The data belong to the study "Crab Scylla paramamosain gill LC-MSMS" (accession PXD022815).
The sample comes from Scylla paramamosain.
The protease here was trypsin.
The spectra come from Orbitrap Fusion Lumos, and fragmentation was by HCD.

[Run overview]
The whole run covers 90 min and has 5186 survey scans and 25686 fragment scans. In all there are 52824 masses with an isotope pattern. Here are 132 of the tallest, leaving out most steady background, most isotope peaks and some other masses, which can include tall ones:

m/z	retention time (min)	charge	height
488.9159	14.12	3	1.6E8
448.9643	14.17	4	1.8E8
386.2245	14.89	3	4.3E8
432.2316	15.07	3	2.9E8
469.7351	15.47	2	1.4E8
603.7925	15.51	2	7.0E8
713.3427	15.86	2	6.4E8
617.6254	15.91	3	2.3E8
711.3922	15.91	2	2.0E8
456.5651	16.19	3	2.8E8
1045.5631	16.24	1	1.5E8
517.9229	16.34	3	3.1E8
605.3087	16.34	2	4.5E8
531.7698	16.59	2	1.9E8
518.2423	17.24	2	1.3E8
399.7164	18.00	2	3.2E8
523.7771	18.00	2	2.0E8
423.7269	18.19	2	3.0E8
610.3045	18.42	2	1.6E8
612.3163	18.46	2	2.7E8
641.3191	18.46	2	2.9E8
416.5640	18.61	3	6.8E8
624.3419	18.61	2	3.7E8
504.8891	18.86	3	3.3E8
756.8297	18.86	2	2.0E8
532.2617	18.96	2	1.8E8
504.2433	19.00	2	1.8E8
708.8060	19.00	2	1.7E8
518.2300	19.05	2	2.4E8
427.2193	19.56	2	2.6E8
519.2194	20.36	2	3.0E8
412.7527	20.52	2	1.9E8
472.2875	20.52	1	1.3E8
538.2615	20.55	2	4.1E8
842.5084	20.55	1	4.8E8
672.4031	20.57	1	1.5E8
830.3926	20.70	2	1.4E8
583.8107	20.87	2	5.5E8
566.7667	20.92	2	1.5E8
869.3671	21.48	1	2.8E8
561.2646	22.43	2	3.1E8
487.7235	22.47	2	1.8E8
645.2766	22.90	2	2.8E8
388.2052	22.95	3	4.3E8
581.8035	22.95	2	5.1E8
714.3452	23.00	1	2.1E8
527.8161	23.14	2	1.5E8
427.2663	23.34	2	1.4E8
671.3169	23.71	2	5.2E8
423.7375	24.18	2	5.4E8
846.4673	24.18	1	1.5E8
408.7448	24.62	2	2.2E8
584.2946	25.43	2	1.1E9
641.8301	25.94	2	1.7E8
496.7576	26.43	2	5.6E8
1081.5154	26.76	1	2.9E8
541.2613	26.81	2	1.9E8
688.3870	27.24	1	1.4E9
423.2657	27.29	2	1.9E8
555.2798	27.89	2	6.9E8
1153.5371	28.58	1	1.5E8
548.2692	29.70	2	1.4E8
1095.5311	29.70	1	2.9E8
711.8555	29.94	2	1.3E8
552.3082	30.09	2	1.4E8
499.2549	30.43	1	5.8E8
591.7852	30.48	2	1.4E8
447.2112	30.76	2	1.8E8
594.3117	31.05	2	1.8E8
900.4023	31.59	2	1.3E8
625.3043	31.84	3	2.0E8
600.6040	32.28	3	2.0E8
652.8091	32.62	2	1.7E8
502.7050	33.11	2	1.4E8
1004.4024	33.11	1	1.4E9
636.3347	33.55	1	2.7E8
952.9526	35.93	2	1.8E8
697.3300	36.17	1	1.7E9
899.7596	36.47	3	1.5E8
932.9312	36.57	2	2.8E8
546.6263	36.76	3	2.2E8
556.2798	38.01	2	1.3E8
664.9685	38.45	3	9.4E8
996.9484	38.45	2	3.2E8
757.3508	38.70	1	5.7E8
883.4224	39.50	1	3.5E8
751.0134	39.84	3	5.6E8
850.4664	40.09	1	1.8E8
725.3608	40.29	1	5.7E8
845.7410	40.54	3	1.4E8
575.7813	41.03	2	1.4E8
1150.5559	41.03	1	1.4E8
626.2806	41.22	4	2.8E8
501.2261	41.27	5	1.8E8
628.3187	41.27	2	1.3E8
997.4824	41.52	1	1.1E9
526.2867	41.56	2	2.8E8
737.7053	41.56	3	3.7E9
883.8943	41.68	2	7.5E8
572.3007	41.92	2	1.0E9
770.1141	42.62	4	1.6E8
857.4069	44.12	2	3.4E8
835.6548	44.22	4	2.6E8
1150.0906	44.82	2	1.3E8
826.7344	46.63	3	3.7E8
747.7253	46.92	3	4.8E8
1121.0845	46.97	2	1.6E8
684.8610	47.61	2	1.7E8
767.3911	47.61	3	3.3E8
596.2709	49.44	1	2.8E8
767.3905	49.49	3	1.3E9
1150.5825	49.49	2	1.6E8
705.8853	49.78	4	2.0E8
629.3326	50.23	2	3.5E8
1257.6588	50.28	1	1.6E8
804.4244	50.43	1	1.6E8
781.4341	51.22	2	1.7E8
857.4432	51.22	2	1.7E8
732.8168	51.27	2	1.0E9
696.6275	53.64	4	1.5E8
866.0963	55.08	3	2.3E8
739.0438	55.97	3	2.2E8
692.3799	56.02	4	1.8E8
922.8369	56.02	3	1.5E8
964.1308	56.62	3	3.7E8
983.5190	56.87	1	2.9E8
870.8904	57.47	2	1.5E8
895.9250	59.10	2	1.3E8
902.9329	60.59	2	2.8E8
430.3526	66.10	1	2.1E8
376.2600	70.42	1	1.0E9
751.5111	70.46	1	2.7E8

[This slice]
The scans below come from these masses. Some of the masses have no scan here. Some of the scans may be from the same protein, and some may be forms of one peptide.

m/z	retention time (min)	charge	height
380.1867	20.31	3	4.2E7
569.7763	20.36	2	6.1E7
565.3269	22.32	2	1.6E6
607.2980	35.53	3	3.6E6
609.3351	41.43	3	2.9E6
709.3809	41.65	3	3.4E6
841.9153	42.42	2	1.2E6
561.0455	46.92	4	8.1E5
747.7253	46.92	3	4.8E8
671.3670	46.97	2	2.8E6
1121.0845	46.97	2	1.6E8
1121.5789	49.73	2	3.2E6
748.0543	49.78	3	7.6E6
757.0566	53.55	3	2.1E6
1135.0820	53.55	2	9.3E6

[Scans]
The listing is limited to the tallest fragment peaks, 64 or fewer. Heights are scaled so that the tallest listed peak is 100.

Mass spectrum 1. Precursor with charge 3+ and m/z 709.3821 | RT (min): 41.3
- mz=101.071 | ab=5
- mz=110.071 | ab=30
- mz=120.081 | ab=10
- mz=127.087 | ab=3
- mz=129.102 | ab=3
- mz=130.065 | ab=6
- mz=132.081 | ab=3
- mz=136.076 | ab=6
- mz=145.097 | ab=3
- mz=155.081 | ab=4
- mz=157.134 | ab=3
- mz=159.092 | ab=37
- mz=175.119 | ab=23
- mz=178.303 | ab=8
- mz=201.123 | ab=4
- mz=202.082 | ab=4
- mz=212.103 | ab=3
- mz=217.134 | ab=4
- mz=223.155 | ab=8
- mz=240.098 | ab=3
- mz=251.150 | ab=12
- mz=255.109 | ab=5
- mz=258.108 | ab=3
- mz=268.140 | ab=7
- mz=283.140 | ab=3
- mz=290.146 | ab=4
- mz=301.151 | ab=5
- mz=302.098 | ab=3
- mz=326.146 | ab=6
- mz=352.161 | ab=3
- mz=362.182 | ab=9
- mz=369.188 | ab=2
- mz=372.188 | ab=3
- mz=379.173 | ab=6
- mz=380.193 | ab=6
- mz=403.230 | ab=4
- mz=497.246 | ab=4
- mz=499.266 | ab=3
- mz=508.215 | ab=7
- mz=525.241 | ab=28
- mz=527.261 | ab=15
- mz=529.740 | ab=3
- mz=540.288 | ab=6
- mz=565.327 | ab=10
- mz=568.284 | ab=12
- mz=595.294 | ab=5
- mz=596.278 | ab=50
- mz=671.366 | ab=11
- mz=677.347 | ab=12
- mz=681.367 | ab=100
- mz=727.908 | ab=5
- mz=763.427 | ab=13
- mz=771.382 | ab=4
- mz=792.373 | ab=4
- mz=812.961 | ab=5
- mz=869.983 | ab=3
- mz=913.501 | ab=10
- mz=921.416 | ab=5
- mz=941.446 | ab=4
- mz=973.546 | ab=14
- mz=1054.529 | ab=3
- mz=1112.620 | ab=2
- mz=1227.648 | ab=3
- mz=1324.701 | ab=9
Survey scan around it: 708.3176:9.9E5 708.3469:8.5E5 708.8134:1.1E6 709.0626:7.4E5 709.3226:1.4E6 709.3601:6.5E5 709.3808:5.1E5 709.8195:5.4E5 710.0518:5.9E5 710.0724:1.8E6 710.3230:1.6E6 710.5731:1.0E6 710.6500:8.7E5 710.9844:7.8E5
What each peak is:
175.119 → y1 +R
403.230 → y6²⁺
973.546 → y8 +PA
565.327 → y9²⁺ +R
671.366 → y11²⁺ +PD
727.908 → y12²⁺ +I
763.427 → y13²⁺ +A
812.961 → y14²⁺ +V
869.983 → y15²⁺ +N
913.501 → y16²⁺ +S
301.151 → b3 +ATQ
1112.620 → y9-NH3
1227.648 → y10-NH3
1324.701 → y11-NH3
155.081 → b2-H2O
283.140 → b3-H2O
145.097 → a2
369.188 → int. PDR
372.188 → int. SNVA
101.071 → Q immonium
120.081 → F immonium
ID: ATQSNVAIPDRPAFQELIR - 99%
Protein: Tyrosinase copper-binding domain-containing protein (O3P69_004988, A0AAW0UDF1)

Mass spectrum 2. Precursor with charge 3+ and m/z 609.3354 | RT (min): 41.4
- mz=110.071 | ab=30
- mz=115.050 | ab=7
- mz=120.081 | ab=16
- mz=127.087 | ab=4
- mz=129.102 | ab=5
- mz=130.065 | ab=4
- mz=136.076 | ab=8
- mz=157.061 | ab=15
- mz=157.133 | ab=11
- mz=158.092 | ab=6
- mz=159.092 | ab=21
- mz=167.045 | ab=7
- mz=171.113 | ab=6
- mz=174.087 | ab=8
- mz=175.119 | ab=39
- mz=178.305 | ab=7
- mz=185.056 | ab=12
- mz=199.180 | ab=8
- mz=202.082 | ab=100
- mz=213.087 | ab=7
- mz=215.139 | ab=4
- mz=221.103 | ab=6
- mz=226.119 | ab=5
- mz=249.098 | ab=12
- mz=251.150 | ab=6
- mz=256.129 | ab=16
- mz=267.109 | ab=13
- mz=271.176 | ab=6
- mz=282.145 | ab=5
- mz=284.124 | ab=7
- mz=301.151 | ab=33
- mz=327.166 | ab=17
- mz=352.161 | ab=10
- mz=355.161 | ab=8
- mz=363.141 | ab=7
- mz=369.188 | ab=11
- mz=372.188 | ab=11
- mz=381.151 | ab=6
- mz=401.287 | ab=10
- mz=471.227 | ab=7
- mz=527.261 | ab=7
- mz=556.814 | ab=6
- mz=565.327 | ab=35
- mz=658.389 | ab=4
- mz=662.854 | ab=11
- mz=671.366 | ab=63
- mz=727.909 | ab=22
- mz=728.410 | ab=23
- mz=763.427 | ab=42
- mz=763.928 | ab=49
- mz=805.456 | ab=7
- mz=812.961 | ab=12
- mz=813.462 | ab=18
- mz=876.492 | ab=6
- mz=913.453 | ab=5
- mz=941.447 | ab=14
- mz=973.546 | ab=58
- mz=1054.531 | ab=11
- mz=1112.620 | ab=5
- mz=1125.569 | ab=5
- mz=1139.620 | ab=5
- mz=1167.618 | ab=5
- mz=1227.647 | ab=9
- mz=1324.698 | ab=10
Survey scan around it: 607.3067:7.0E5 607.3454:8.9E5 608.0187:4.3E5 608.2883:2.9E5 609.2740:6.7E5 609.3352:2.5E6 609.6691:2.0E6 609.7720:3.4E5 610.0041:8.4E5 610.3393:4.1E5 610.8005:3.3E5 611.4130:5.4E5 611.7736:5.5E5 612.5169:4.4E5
Relative to scan 1, this peptide measures about 300.14 Da lighter. The peaks in common include that scan's y1, y8, y9²⁺, y11²⁺, y12²⁺, y13²⁺ and y14²⁺.
What each peak is:
175.119 → y1 +R
401.287 → y3 +LI
658.389 → y5 +QE
805.456 → y6 +F
876.492 → y7 +A
973.546 → y8 +P
565.327 → y9²⁺ +R
671.366 → y11²⁺ +PD
727.909 → y12²⁺ +I
763.427 → y13²⁺ +A
812.961 → y14²⁺ +V
202.082 → b2 +SN
301.151 → b3 +V
372.188 → b4 +A
158.092 → y1-NH3
271.176 → y2-NH3
1112.620 → y9-NH3
556.814 → y9-NH3²⁺
1227.647 → y10-NH3
1324.698 → y11-NH3
662.854 → y11-NH3²⁺
185.056 → b2-NH3
284.124 → b3-NH3
355.161 → b4-NH3
174.087 → a2
171.113 → int. VA
213.087 → int. PD
369.188 → int. PDR
120.081 → F immonium
728.410 → y12²⁺ M+1
763.928 → y13²⁺ M+1
813.462 → y14²⁺ M+1
ID: SNVAIPDRPAFQELIR - 99%
Protein: Tyrosinase copper-binding domain-containing protein (O3P69_004988, A0AAW0UDF1)

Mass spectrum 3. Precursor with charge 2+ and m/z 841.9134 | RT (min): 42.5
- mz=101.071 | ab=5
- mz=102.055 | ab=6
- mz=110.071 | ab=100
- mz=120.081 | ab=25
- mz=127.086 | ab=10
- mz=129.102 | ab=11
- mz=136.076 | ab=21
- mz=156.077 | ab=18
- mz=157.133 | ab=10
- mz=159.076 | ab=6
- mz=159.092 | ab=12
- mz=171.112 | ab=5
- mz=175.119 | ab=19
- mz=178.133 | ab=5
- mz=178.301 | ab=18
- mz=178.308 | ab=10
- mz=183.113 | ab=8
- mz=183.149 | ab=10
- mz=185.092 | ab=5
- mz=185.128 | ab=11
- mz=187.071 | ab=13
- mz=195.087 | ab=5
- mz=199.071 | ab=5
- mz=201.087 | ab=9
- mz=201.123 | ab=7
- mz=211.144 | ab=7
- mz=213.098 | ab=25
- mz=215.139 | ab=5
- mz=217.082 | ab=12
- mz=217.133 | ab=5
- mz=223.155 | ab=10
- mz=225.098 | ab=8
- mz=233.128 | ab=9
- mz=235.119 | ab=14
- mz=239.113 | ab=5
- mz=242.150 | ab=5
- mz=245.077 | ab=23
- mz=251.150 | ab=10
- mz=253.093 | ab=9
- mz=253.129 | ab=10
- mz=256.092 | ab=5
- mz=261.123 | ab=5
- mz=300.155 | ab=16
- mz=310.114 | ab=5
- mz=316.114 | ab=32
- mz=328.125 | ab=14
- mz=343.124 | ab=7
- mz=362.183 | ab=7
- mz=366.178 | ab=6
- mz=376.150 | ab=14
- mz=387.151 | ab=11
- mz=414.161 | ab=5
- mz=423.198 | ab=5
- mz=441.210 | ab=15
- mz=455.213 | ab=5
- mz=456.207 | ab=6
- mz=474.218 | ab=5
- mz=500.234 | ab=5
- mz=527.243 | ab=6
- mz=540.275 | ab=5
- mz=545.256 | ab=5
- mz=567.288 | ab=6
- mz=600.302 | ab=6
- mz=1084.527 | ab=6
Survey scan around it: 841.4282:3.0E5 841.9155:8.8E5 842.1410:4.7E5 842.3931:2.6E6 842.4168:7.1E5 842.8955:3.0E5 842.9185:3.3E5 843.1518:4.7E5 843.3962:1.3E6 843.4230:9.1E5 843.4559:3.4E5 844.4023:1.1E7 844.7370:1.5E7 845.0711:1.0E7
What each peak is:
213.098 → y2 +HG
328.125 → y3 +D
441.210 → y4 +L
540.275 → y5 +V
1084.527 → y11
185.128 → b2 +LA
300.155 → b3 +D
500.234 → b5 +EA
195.087 → y2-H2O
310.114 → y3-H2O
423.198 → y4-H2O
157.133 → a2
242.150 → int. AVA
316.114 → int. ADE
366.178 → int. LDH
387.151 → int. ADEA
102.055 → E immonium
110.071 → H immonium
ID: LADEAVASGSELVLDHG - 99%
Protein: Tyrosinase copper-binding domain-containing protein (O3P69_004988, A0AAW0UDF1)

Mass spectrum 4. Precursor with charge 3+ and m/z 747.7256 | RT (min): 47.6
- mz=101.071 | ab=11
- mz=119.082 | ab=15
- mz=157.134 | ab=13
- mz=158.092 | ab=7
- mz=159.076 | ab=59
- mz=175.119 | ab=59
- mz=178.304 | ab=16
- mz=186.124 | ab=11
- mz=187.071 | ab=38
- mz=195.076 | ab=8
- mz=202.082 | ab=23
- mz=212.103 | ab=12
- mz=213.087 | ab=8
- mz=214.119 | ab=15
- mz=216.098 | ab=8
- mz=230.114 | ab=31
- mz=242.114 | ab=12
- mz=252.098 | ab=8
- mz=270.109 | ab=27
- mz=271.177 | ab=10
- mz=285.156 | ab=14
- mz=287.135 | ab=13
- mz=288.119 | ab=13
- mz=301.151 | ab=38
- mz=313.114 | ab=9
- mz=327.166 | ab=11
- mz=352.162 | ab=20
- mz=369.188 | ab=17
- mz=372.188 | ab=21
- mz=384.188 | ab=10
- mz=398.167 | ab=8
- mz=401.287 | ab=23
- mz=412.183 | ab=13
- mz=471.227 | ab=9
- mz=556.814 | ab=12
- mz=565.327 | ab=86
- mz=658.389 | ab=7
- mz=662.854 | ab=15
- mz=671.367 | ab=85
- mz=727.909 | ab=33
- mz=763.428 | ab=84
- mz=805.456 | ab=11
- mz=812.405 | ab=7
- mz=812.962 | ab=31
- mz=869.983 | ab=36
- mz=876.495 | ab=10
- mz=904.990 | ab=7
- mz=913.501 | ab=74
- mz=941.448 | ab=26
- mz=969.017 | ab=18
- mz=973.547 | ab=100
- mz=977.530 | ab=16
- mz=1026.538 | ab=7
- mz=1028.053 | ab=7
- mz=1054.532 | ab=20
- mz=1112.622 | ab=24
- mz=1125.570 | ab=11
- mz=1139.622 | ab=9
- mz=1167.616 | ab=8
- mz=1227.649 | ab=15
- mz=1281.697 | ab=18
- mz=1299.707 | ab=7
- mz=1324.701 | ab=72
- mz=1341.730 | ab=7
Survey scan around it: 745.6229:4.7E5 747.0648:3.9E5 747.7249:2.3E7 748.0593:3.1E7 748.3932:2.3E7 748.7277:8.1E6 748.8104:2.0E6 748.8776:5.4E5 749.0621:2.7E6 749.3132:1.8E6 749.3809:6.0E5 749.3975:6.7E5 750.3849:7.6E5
Compared with scan 1, this peptide measures about 115.03 Da heavier. Recurring here: that scan's y8, y9²⁺, y11²⁺, y12²⁺, y13²⁺, y14²⁺, y15²⁺ and y16²⁺.
What each peak is:
175.119 → y1 +R
401.287 → y3 +LI
658.389 → y5 +QE
805.456 → y6 +F
876.495 → y7 +A
973.547 → y8 +P
565.327 → y9²⁺ +R
1341.730 → y11 +PD
671.367 → y11²⁺
727.909 → y12²⁺ +I
763.428 → y13²⁺ +A
812.962 → y14²⁺ +V
869.983 → y15²⁺ +N
913.501 → y16²⁺ +S
977.530 → y17²⁺ +Q
1028.053 → y18²⁺ +T
187.071 → b2 +DA
288.119 → b3 +T
158.092 → y1-NH3
271.177 → y2-NH3
1112.622 → y9-NH3
556.814 → y9-NH3²⁺
1227.649 → y10-NH3
1324.701 → y11-NH3
662.854 → y11-NH3²⁺
904.990 → y16-NH3²⁺
969.017 → y17-NH3²⁺
270.109 → b3-H2O
398.167 → b4-H2O
159.076 → a2
186.124 → int. NV-CO
202.082 → int. SN
212.103 → int. TQ-H2O
213.087 → int. PD
214.119 → int. NV
216.098 → int. QS
230.114 → int. TQ
285.156 → int. NVA
301.151 → int. ATQ
369.188 → int. PDR
372.188 → int. SNVA
101.071 → Q immonium
ID: DATQSNVAIPDRPAFQELIR - 99%
Protein: Tyrosinase copper-binding domain-containing protein (O3P69_004988, A0AAW0UDF1)

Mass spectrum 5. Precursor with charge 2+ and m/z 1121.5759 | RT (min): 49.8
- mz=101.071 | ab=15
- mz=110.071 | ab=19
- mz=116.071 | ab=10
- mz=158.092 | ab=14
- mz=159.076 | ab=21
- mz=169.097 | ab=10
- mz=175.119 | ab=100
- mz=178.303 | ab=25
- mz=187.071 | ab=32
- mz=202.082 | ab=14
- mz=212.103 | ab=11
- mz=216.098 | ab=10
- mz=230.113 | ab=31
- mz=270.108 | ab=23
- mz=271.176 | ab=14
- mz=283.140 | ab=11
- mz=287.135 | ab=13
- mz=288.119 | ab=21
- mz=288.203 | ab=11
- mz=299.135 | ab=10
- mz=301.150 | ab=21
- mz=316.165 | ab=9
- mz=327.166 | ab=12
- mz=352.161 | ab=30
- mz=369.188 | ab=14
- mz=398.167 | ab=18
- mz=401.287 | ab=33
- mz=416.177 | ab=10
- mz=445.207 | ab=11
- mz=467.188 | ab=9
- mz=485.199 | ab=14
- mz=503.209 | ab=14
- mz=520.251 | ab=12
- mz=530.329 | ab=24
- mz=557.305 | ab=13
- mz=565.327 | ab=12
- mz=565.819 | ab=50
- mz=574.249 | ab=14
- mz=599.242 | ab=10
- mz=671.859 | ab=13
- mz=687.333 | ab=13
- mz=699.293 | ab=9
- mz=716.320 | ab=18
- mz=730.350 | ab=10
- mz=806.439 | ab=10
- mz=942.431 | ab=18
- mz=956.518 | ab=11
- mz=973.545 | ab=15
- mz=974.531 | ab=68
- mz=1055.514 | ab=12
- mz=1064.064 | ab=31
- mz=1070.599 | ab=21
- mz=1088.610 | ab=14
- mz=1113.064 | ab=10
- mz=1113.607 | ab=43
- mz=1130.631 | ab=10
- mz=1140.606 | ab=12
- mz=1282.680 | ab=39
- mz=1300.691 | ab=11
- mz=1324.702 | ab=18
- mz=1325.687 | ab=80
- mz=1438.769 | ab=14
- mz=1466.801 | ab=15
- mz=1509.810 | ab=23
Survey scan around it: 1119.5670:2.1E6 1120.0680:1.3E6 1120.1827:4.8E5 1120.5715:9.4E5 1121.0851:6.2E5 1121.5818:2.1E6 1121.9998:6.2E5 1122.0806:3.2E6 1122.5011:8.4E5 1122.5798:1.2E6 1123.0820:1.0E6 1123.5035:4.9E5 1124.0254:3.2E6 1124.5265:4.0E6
Relative to scan 4, this peptide measures about 0.98 Da heavier. Recurring here: scan 4's b2, b3, y1 and y3. Moved by the same mass, divided by the ion's charge: scan 4's y6 to 806.439, y8 to 974.531, y11²⁺ to 671.859.
What each peak is:
175.119 → y1 +R
288.203 → y2 +I
401.287 → y3 +L
530.329 → y4 +E
806.439 → y6 +FQ[+0.9840]
974.531 → y8 +PA
1130.631 → y9 +R
671.859 → y11²⁺ +PD
1064.064 → y19²⁺
187.071 → b2 +DA
288.119 → b3 +T
416.177 → b4 +Q
503.209 → b5 +S
716.320 → b7 +NV
158.092 → y1-NH3
271.176 → y2-NH3
956.518 → y8-H2O
1113.607 → y9-NH3
1324.702 → y11-H2O
1325.687 → y11-NH3
1438.769 → y12-NH3
1509.810 → y13-NH3
270.108 → b3-H2O
398.167 → b4-H2O
485.199 → b5-H2O
599.242 → b6-H2O
699.293 → b7-NH3
159.076 → a2
1113.064 → prec-NH3²⁺
169.097 → int. PA
202.082 → int. SN
212.103 → int. TQ-H2O
216.098 → int. QS
230.113 → int. TQ
283.140 → int. ATQ-H2O
301.150 → int. ATQ
316.165 → int. PAF
369.188 → int. PDR
445.207 → int. PAFQ[+0.9840]
574.249 → int. PAFQ[+0.9840]E
687.333 → int. PAFQ[+0.9840]EL
101.071 → Q immonium
ID: DATQSNVAIPDRPAFQ[+0.9840]ELIR - 98%
Protein: Tyrosinase copper-binding domain-containing protein (O3P69_004988, A0AAW0UDF1)

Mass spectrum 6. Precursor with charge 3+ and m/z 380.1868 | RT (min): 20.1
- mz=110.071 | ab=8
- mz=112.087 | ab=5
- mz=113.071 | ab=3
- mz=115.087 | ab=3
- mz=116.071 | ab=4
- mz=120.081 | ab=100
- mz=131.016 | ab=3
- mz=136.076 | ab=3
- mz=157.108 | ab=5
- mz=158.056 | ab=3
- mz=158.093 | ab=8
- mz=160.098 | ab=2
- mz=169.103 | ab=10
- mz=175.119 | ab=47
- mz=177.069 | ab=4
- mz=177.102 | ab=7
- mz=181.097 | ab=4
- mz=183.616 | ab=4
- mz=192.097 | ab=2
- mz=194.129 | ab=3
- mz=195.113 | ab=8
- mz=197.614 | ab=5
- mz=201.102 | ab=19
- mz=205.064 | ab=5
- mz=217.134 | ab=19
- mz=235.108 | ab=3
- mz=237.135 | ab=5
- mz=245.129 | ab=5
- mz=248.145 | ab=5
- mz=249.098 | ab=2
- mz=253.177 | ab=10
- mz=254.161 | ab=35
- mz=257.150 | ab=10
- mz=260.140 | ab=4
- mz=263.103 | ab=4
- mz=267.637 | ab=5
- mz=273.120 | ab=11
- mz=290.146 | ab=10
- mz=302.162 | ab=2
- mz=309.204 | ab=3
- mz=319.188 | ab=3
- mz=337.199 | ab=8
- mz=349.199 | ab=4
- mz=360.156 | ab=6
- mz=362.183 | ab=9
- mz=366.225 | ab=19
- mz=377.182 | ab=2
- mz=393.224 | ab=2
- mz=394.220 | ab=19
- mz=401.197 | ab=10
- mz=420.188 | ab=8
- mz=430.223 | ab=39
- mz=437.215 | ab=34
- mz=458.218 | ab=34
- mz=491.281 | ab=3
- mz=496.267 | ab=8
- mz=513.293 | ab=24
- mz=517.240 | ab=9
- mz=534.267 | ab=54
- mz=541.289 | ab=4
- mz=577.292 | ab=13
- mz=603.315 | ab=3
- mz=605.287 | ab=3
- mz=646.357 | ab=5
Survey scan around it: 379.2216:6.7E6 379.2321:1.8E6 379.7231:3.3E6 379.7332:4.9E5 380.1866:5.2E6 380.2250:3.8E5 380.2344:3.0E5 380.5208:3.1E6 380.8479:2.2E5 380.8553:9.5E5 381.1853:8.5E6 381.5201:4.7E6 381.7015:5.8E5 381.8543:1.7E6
What each peak is:
175.119 → y1 +R
290.146 → y2 +D
437.215 → y3 +F
534.267 → y4 +P
267.637 → y4²⁺
254.161 → b2 +RP
401.197 → b3 +M[+15.9949]
201.102 → b3²⁺
458.218 → b4 +G
605.287 → b5 +F
157.108 → y1-H2O
158.093 → y1-NH3
273.120 → y2-NH3
420.188 → y3-NH3
517.240 → y4-NH3
237.135 → b2-NH3
337.199 → b3-CH4SO
192.097 → b3-H2O²⁺
394.220 → b4-CH4SO
541.289 → b5-CH4SO
430.223 → a4
577.292 → a5
177.069 → int. M[+15.9949]G-CO
205.064 → int. M[+15.9949]G
217.134 → int. FP-CO
235.108 → int. FD-CO
245.129 → int. FP
263.103 → int. FD
360.156 → int. PFD
112.087 → R-NH3 immonium
120.081 → F immonium
ID: RPM[+15.9949]GFPFDR - 99%
Protein: Tyrosinase copper-binding domain-containing protein (O3P69_004988, A0AAW0UDF1)

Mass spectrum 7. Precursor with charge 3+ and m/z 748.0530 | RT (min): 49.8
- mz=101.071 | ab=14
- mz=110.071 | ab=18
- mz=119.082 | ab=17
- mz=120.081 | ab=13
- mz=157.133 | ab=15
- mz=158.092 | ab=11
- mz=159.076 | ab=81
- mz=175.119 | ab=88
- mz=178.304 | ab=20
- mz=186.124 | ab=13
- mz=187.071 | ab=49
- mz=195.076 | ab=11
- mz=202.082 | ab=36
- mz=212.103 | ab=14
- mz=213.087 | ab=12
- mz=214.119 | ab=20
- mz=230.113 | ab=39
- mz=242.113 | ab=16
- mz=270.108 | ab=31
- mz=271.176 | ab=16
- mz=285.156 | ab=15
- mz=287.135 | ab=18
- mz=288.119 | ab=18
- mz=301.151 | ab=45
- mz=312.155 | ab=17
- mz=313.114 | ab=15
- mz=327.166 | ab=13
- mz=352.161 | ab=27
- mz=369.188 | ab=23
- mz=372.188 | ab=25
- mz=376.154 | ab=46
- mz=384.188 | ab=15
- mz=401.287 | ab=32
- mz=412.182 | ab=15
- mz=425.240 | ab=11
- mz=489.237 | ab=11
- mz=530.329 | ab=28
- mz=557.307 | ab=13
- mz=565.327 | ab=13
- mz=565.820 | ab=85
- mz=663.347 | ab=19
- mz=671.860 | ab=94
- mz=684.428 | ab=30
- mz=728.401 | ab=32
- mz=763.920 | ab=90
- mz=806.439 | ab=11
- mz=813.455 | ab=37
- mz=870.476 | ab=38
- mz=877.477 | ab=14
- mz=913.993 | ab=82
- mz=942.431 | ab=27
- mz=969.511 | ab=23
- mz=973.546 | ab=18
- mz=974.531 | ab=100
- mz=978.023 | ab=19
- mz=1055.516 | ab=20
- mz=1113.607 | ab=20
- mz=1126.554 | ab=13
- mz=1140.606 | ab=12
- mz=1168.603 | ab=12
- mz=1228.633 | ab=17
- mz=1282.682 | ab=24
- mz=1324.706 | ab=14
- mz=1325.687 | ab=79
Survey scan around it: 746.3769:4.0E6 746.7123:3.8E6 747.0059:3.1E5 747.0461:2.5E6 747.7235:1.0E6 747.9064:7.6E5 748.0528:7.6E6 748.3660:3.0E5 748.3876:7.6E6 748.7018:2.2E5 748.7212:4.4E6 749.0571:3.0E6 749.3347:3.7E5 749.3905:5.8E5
The same neutral mass as scan 5, at another charge and at about the same time. Shared peaks include that scan's b2, b3, y1, y3, y4, y6, y8 and y11²⁺.
What each peak is:
175.119 → y1 +R
401.287 → y3 +LI
530.329 → y4 +E
806.439 → y6 +FQ[+0.9840]
877.477 → y7 +A
974.531 → y8 +P
565.820 → y9²⁺ +R
671.860 → y11²⁺ +PD
728.401 → y12²⁺ +I
763.920 → y13²⁺ +A
813.455 → y14²⁺ +V
870.476 → y15²⁺ +N
913.993 → y16²⁺ +S
978.023 → y17²⁺ +Q
187.071 → b2 +DA
288.119 → b3 +T
158.092 → y1-NH3
271.176 → y2-NH3
1113.607 → y9-NH3
557.307 → y9-NH3²⁺
1228.633 → y10-NH3
1324.706 → y11-H2O
1325.687 → y11-NH3
663.347 → y11-NH3²⁺
969.511 → y17-NH3²⁺
270.108 → b3-H2O
159.076 → a2
186.124 → int. NV-CO
202.082 → int. SN
212.103 → int. TQ-H2O
213.087 → int. PD
214.119 → int. NV
230.113 → int. TQ
285.156 → int. NVA
301.151 → int. ATQ
369.188 → int. PDR
372.188 → int. SNVA
101.071 → Q immonium
120.081 → F immonium
ID: DATQSNVAIPDRPAFQ[+0.9840]ELIR - 98%
Protein: Tyrosinase copper-binding domain-containing protein (O3P69_004988, A0AAW0UDF1)

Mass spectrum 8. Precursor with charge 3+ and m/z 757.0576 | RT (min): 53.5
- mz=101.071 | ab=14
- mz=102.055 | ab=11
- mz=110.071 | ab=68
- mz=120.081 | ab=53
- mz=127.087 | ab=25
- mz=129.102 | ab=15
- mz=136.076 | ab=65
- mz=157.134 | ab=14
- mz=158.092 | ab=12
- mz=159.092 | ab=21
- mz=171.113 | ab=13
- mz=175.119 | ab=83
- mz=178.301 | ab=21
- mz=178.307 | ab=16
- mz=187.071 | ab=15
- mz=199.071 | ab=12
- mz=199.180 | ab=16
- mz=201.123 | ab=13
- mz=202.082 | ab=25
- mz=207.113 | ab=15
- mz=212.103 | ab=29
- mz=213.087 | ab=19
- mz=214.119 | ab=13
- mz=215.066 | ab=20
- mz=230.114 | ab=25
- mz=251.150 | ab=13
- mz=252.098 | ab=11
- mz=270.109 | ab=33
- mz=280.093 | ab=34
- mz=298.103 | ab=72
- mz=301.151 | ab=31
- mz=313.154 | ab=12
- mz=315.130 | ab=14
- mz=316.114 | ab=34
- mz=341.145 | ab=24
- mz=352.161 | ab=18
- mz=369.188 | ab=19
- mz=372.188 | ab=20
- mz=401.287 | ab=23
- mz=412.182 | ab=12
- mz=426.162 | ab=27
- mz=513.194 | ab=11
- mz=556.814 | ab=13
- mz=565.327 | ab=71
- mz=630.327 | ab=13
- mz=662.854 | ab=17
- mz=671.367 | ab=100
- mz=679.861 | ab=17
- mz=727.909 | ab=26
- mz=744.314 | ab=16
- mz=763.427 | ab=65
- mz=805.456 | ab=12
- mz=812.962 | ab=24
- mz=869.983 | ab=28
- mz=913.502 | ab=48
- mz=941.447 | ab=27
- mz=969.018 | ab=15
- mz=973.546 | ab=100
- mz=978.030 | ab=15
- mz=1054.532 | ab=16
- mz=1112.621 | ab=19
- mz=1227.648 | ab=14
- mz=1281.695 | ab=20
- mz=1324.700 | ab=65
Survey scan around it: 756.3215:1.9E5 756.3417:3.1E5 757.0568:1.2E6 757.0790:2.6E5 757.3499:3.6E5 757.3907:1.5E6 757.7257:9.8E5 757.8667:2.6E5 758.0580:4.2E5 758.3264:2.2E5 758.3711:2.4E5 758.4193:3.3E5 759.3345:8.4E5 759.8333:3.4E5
Against scan 4, the neutral mass is about 28.00 Da heavier. The peaks in common include scan 4's y8, y9²⁺, y11²⁺, y12²⁺, y13²⁺, y14²⁺, y15²⁺ and y16²⁺. Shifted by that mass: scan 4's b2 to 215.066, b3 to 316.114.
What each peak is:
175.119 → y1 +R
401.287 → y3 +LI
805.456 → y6 +FQE
973.546 → y8 +PA
565.327 → y9²⁺ +R
671.367 → y11²⁺ +PD
727.909 → y12²⁺ +I
763.427 → y13²⁺ +A
812.962 → y14²⁺ +V
869.983 → y15²⁺ +N
913.502 → y16²⁺ +S
215.066 → b2 +[+27.9949]-DA
316.114 → b3 +T
744.314 → b7
158.092 → y1-NH3
1112.621 → y9-NH3
556.814 → y9-NH3²⁺
1227.648 → y10-NH3
1324.700 → y11-NH3
662.854 → y11-NH3²⁺
969.018 → y17-NH3²⁺
298.103 → b3-H2O
426.162 → b4-H2O
513.194 → b5-H2O
187.071 → a2
171.113 → int. VA
202.082 → int. SN
212.103 → int. TQ-H2O
213.087 → int. PD
214.119 → int. NV
230.114 → int. TQ
301.151 → int. ATQ
369.188 → int. PDR
372.188 → int. SNVA
101.071 → Q immonium
102.055 → E immonium
120.081 → F immonium
ID: [+27.9949]-DATQSNVAIPDRPAFQELIR - 85%
Protein: Tyrosinase copper-binding domain-containing protein (O3P69_004988, A0AAW0UDF1)

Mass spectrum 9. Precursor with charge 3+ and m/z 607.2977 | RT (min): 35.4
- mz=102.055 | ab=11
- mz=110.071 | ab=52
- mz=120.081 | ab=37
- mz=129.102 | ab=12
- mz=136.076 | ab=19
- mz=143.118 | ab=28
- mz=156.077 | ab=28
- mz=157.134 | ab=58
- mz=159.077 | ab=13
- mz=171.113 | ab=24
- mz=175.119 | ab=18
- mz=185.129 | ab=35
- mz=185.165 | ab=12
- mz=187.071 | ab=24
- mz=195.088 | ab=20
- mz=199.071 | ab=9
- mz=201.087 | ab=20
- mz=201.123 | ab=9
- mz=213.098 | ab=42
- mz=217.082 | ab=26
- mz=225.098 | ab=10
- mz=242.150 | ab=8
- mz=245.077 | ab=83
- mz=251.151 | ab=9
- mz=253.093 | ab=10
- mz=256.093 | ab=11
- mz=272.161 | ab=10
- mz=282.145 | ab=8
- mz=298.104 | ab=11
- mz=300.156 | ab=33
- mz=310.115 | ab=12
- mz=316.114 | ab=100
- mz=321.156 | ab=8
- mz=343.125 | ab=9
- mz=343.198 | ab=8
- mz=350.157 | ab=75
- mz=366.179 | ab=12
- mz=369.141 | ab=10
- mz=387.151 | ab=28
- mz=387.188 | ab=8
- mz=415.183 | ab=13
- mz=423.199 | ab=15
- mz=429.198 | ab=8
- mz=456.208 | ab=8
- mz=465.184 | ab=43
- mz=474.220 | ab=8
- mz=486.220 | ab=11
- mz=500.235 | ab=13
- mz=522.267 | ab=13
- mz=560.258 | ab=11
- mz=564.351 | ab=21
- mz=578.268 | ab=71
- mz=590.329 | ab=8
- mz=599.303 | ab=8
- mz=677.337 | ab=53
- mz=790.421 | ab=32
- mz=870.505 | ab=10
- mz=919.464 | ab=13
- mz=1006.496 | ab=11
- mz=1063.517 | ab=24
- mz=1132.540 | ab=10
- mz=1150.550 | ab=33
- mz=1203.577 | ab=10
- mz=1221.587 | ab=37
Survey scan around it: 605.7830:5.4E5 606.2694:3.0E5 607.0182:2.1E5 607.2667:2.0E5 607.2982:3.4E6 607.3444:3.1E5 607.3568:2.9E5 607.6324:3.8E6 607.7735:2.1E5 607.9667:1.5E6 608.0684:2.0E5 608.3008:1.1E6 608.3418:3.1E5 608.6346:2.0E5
Relative to scan 3, the neutral mass is about 137.06 Da heavier. Shared peaks include scan 3's b2, b3 and b5. Moved by the same mass: that scan's y2 to 350.157 (y3 here), y3 to 465.184 (y4 here), y4 to 578.268 (y5 here), y5 to 677.337 (y6 here), y11 to 1221.587 (y12 here).
What each peak is:
156.077 → y1 +H
213.098 → y2 +G
350.157 → y3 +H
465.184 → y4 +D
578.268 → y5 +L
677.337 → y6 +V
790.421 → y7 +L
919.464 → y8 +E
1006.496 → y9 +S
1063.517 → y10 +G
1150.550 → y11 +S
1221.587 → y12 +A
185.129 → b2 +LA
300.156 → b3 +D
429.198 → b4 +E
500.235 → b5 +A
599.303 → b6 +V
195.088 → y2-H2O
560.258 → y5-H2O
1132.540 → y11-H2O
1203.577 → y12-H2O
282.145 → b3-H2O
157.134 → a2
272.161 → a3
143.118 → int. AV-CO
159.077 → int. AS
171.113 → int. AV
187.071 → int. AD
199.071 → int. SE-H2O
201.087 → int. EA
217.082 → int. SE
225.098 → int. DH-CO
242.150 → int. AVA
245.077 → int. DE
253.093 → int. DH
298.104 → int. ADE-H2O
310.115 → int. DHG
316.114 → int. ADE
366.179 → int. LDH
387.151 → int. ADEA
387.188 → int. GSEL
415.183 → int. DEAV
423.199 → int. LDHG
102.055 → E immonium
110.071 → H immonium
ID: LADEAVASGSELVLDHGH - 99%
Protein: Tyrosinase copper-binding domain-containing protein (O3P69_004988, A0AAW0UDF1)

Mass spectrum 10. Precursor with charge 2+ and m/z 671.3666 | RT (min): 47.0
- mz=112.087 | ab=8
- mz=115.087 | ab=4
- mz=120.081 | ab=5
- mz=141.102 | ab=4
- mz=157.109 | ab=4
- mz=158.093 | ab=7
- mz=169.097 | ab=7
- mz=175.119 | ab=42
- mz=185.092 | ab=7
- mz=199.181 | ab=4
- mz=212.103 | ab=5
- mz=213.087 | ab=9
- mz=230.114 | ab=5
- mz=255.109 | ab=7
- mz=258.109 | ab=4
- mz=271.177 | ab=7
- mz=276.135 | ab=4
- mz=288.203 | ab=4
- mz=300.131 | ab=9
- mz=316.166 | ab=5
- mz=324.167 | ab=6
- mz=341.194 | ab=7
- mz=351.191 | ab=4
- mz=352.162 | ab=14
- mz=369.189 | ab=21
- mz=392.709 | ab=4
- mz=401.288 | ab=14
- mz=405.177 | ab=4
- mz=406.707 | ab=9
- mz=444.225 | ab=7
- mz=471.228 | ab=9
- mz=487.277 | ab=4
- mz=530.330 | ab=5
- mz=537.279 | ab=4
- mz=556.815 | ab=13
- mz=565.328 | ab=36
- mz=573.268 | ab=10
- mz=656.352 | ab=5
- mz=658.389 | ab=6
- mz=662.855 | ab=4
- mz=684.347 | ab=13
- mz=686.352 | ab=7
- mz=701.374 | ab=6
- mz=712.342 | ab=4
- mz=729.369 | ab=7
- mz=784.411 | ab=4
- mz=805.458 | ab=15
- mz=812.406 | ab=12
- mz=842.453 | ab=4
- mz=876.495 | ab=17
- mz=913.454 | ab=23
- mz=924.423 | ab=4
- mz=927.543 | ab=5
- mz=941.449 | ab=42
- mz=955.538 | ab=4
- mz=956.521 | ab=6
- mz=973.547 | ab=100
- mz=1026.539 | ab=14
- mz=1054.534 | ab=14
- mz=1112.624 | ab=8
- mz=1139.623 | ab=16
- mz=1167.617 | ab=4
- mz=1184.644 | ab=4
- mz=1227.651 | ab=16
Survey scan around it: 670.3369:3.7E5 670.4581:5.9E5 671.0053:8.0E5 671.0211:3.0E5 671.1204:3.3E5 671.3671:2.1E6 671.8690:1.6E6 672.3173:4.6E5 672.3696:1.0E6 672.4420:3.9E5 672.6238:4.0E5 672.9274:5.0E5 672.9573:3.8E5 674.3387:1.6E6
Against scan 2, this peptide measures about 484.27 Da lighter. Recurring here: that scan's y1, y3, y5, y6, y7, y8 and y9²⁺.
What each peak is:
175.119 → y1 +R
288.203 → y2 +I
401.288 → y3 +L
530.330 → y4 +E
658.389 → y5 +Q
805.458 → y6 +F
876.495 → y7 +A
973.547 → y8 +P
487.277 → y8²⁺
565.328 → y9²⁺ +R
213.087 → b2 +PD
369.189 → b3 +R
537.279 → b5 +PA
684.347 → b6 +F
812.406 → b7 +Q
406.707 → b7²⁺
941.449 → b8 +E
471.228 → b8²⁺
1054.534 → b9 +L
1167.617 → b10 +I
157.109 → y1-H2O
158.093 → y1-NH3
271.177 → y2-NH3
955.538 → y8-H2O
956.521 → y8-NH3
1112.624 → y9-NH3
556.815 → y9-NH3²⁺
1227.651 → y10-NH3
352.162 → b3-NH3
924.423 → b8-NH3
185.092 → a2
341.194 → a3
656.352 → a6
784.411 → a7
913.454 → a8
1026.539 → a9
1139.623 → a10
662.855 → prec-NH3²⁺
141.102 → int. PA-CO
169.097 → int. PA
230.114 → int. QE-CO
258.109 → int. QE
276.135 → int. FQ
316.166 → int. PAF
405.177 → int. FQE
444.225 → int. PAFQ
573.268 → int. PAFQE
686.352 → int. PAFQEL
112.087 → R-NH3 immonium
120.081 → F immonium
ID: PDRPAFQELIR - 99%
Protein: Tyrosinase copper-binding domain-containing protein (O3P69_004988, A0AAW0UDF1)

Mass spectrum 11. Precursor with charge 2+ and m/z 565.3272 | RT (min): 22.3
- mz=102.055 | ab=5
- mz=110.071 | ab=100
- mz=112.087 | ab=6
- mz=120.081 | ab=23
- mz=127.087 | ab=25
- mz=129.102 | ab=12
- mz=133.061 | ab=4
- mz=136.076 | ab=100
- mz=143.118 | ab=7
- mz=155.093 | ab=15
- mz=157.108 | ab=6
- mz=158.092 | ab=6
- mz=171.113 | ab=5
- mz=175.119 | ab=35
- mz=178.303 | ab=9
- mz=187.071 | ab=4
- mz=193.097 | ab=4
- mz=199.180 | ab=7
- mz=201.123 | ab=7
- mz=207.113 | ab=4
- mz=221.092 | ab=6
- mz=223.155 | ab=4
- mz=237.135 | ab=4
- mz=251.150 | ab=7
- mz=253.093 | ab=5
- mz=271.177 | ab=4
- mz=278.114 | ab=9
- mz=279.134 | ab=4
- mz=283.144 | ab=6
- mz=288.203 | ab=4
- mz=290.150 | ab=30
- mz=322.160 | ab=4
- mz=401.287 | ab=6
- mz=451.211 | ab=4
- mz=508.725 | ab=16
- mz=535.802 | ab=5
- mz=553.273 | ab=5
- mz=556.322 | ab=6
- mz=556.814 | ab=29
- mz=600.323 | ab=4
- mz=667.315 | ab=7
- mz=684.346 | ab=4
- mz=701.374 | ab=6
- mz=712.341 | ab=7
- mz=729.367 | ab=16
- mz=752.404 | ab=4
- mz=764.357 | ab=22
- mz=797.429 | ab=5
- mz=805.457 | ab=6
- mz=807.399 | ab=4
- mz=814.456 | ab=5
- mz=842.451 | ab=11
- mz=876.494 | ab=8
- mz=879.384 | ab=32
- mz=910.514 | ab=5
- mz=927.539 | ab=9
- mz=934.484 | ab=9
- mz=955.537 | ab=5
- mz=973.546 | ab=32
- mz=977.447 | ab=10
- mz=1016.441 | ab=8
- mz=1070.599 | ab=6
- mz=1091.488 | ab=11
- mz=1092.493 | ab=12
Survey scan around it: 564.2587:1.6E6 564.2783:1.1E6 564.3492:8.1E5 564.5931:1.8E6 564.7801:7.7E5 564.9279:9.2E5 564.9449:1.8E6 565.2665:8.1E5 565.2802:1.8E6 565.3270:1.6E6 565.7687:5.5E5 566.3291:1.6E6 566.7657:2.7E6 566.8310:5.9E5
Compared with scan 10, the neutral mass is about 212.08 Da lighter. The peaks in common include scan 10's y1, y2, y3, y6, y7 and y8. Shifted by that mass: scan 10's b7 to 600.323 (b5 here), b8 to 729.367 (b6 here), b9 to 842.451 (b7 here), b10 to 955.537 (b8 here).
What each peak is:
175.119 → y1 +R
288.203 → y2 +I
401.287 → y3 +L
805.457 → y6 +FQE
876.494 → y7 +A
973.546 → y8 +P
600.323 → b5
729.367 → b6 +E
842.451 → b7 +L
955.537 → b8 +I
157.108 → y1-H2O
158.092 → y1-NH3
271.177 → y2-NH3
237.135 → b2-NH3
712.341 → b6-NH3
701.374 → a6
814.456 → a7
927.539 → a8
556.322 → prec-H2O²⁺
556.814 → prec-NH3²⁺
102.055 → E immonium
112.087 → R-NH3 immonium
120.081 → F immonium
ID: RPAFQELIR - 99%
Protein: Tyrosinase copper-binding domain-containing protein (O3P69_004988, A0AAW0UDF1)

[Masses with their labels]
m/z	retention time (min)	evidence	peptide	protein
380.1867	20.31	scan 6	RPM[+15.9949]GFPFDR	Tyrosinase copper-binding domain-containing protein (A0AAW0UDF1)
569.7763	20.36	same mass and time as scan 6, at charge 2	RPM[+15.9949]GFPFDR	Tyrosinase copper-binding domain-containing protein (A0AAW0UDF1)
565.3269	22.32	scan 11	RPAFQELIR	Tyrosinase copper-binding domain-containing protein (A0AAW0UDF1)
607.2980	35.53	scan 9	LADEAVASGSELVLDHGH	Tyrosinase copper-binding domain-containing protein (A0AAW0UDF1)
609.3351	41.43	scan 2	SNVAIPDRPAFQELIR	Tyrosinase copper-binding domain-containing protein (A0AAW0UDF1)
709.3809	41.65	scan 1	ATQSNVAIPDRPAFQELIR	Tyrosinase copper-binding domain-containing protein (A0AAW0UDF1)
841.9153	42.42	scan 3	LADEAVASGSELVLDHG	Tyrosinase copper-binding domain-containing protein (A0AAW0UDF1)
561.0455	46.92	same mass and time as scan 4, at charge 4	DATQSNVAIPDRPAFQELIR	Tyrosinase copper-binding domain-containing protein (A0AAW0UDF1)
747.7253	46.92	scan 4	DATQSNVAIPDRPAFQELIR	Tyrosinase copper-binding domain-containing protein (A0AAW0UDF1)
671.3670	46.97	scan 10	PDRPAFQELIR	Tyrosinase copper-binding domain-containing protein (A0AAW0UDF1)
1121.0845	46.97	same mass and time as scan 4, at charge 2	DATQSNVAIPDRPAFQELIR	Tyrosinase copper-binding domain-containing protein (A0AAW0UDF1)
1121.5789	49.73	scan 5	DATQSNVAIPDRPAFQ[+0.9840]ELIR	Tyrosinase copper-binding domain-containing protein (A0AAW0UDF1)
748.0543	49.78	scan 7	DATQSNVAIPDRPAFQ[+0.9840]ELIR	Tyrosinase copper-binding domain-containing protein (A0AAW0UDF1)
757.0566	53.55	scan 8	[+27.9949]-DATQSNVAIPDRPAFQELIR	Tyrosinase copper-binding domain-containing protein (A0AAW0UDF1)
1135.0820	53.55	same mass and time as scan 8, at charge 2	[+27.9949]-DATQSNVAIPDRPAFQELIR	Tyrosinase copper-binding domain-containing protein (A0AAW0UDF1)

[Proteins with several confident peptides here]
- Scans 1, 2, 3, 4, 5, 6, 7, 8, 9, 10 and 11: 8 peptides of Tyrosinase copper-binding domain-containing protein (O3P69_004988, A0AAW0UDF1). These scans cover residues 532-569 and 629-637 of its 834 residues.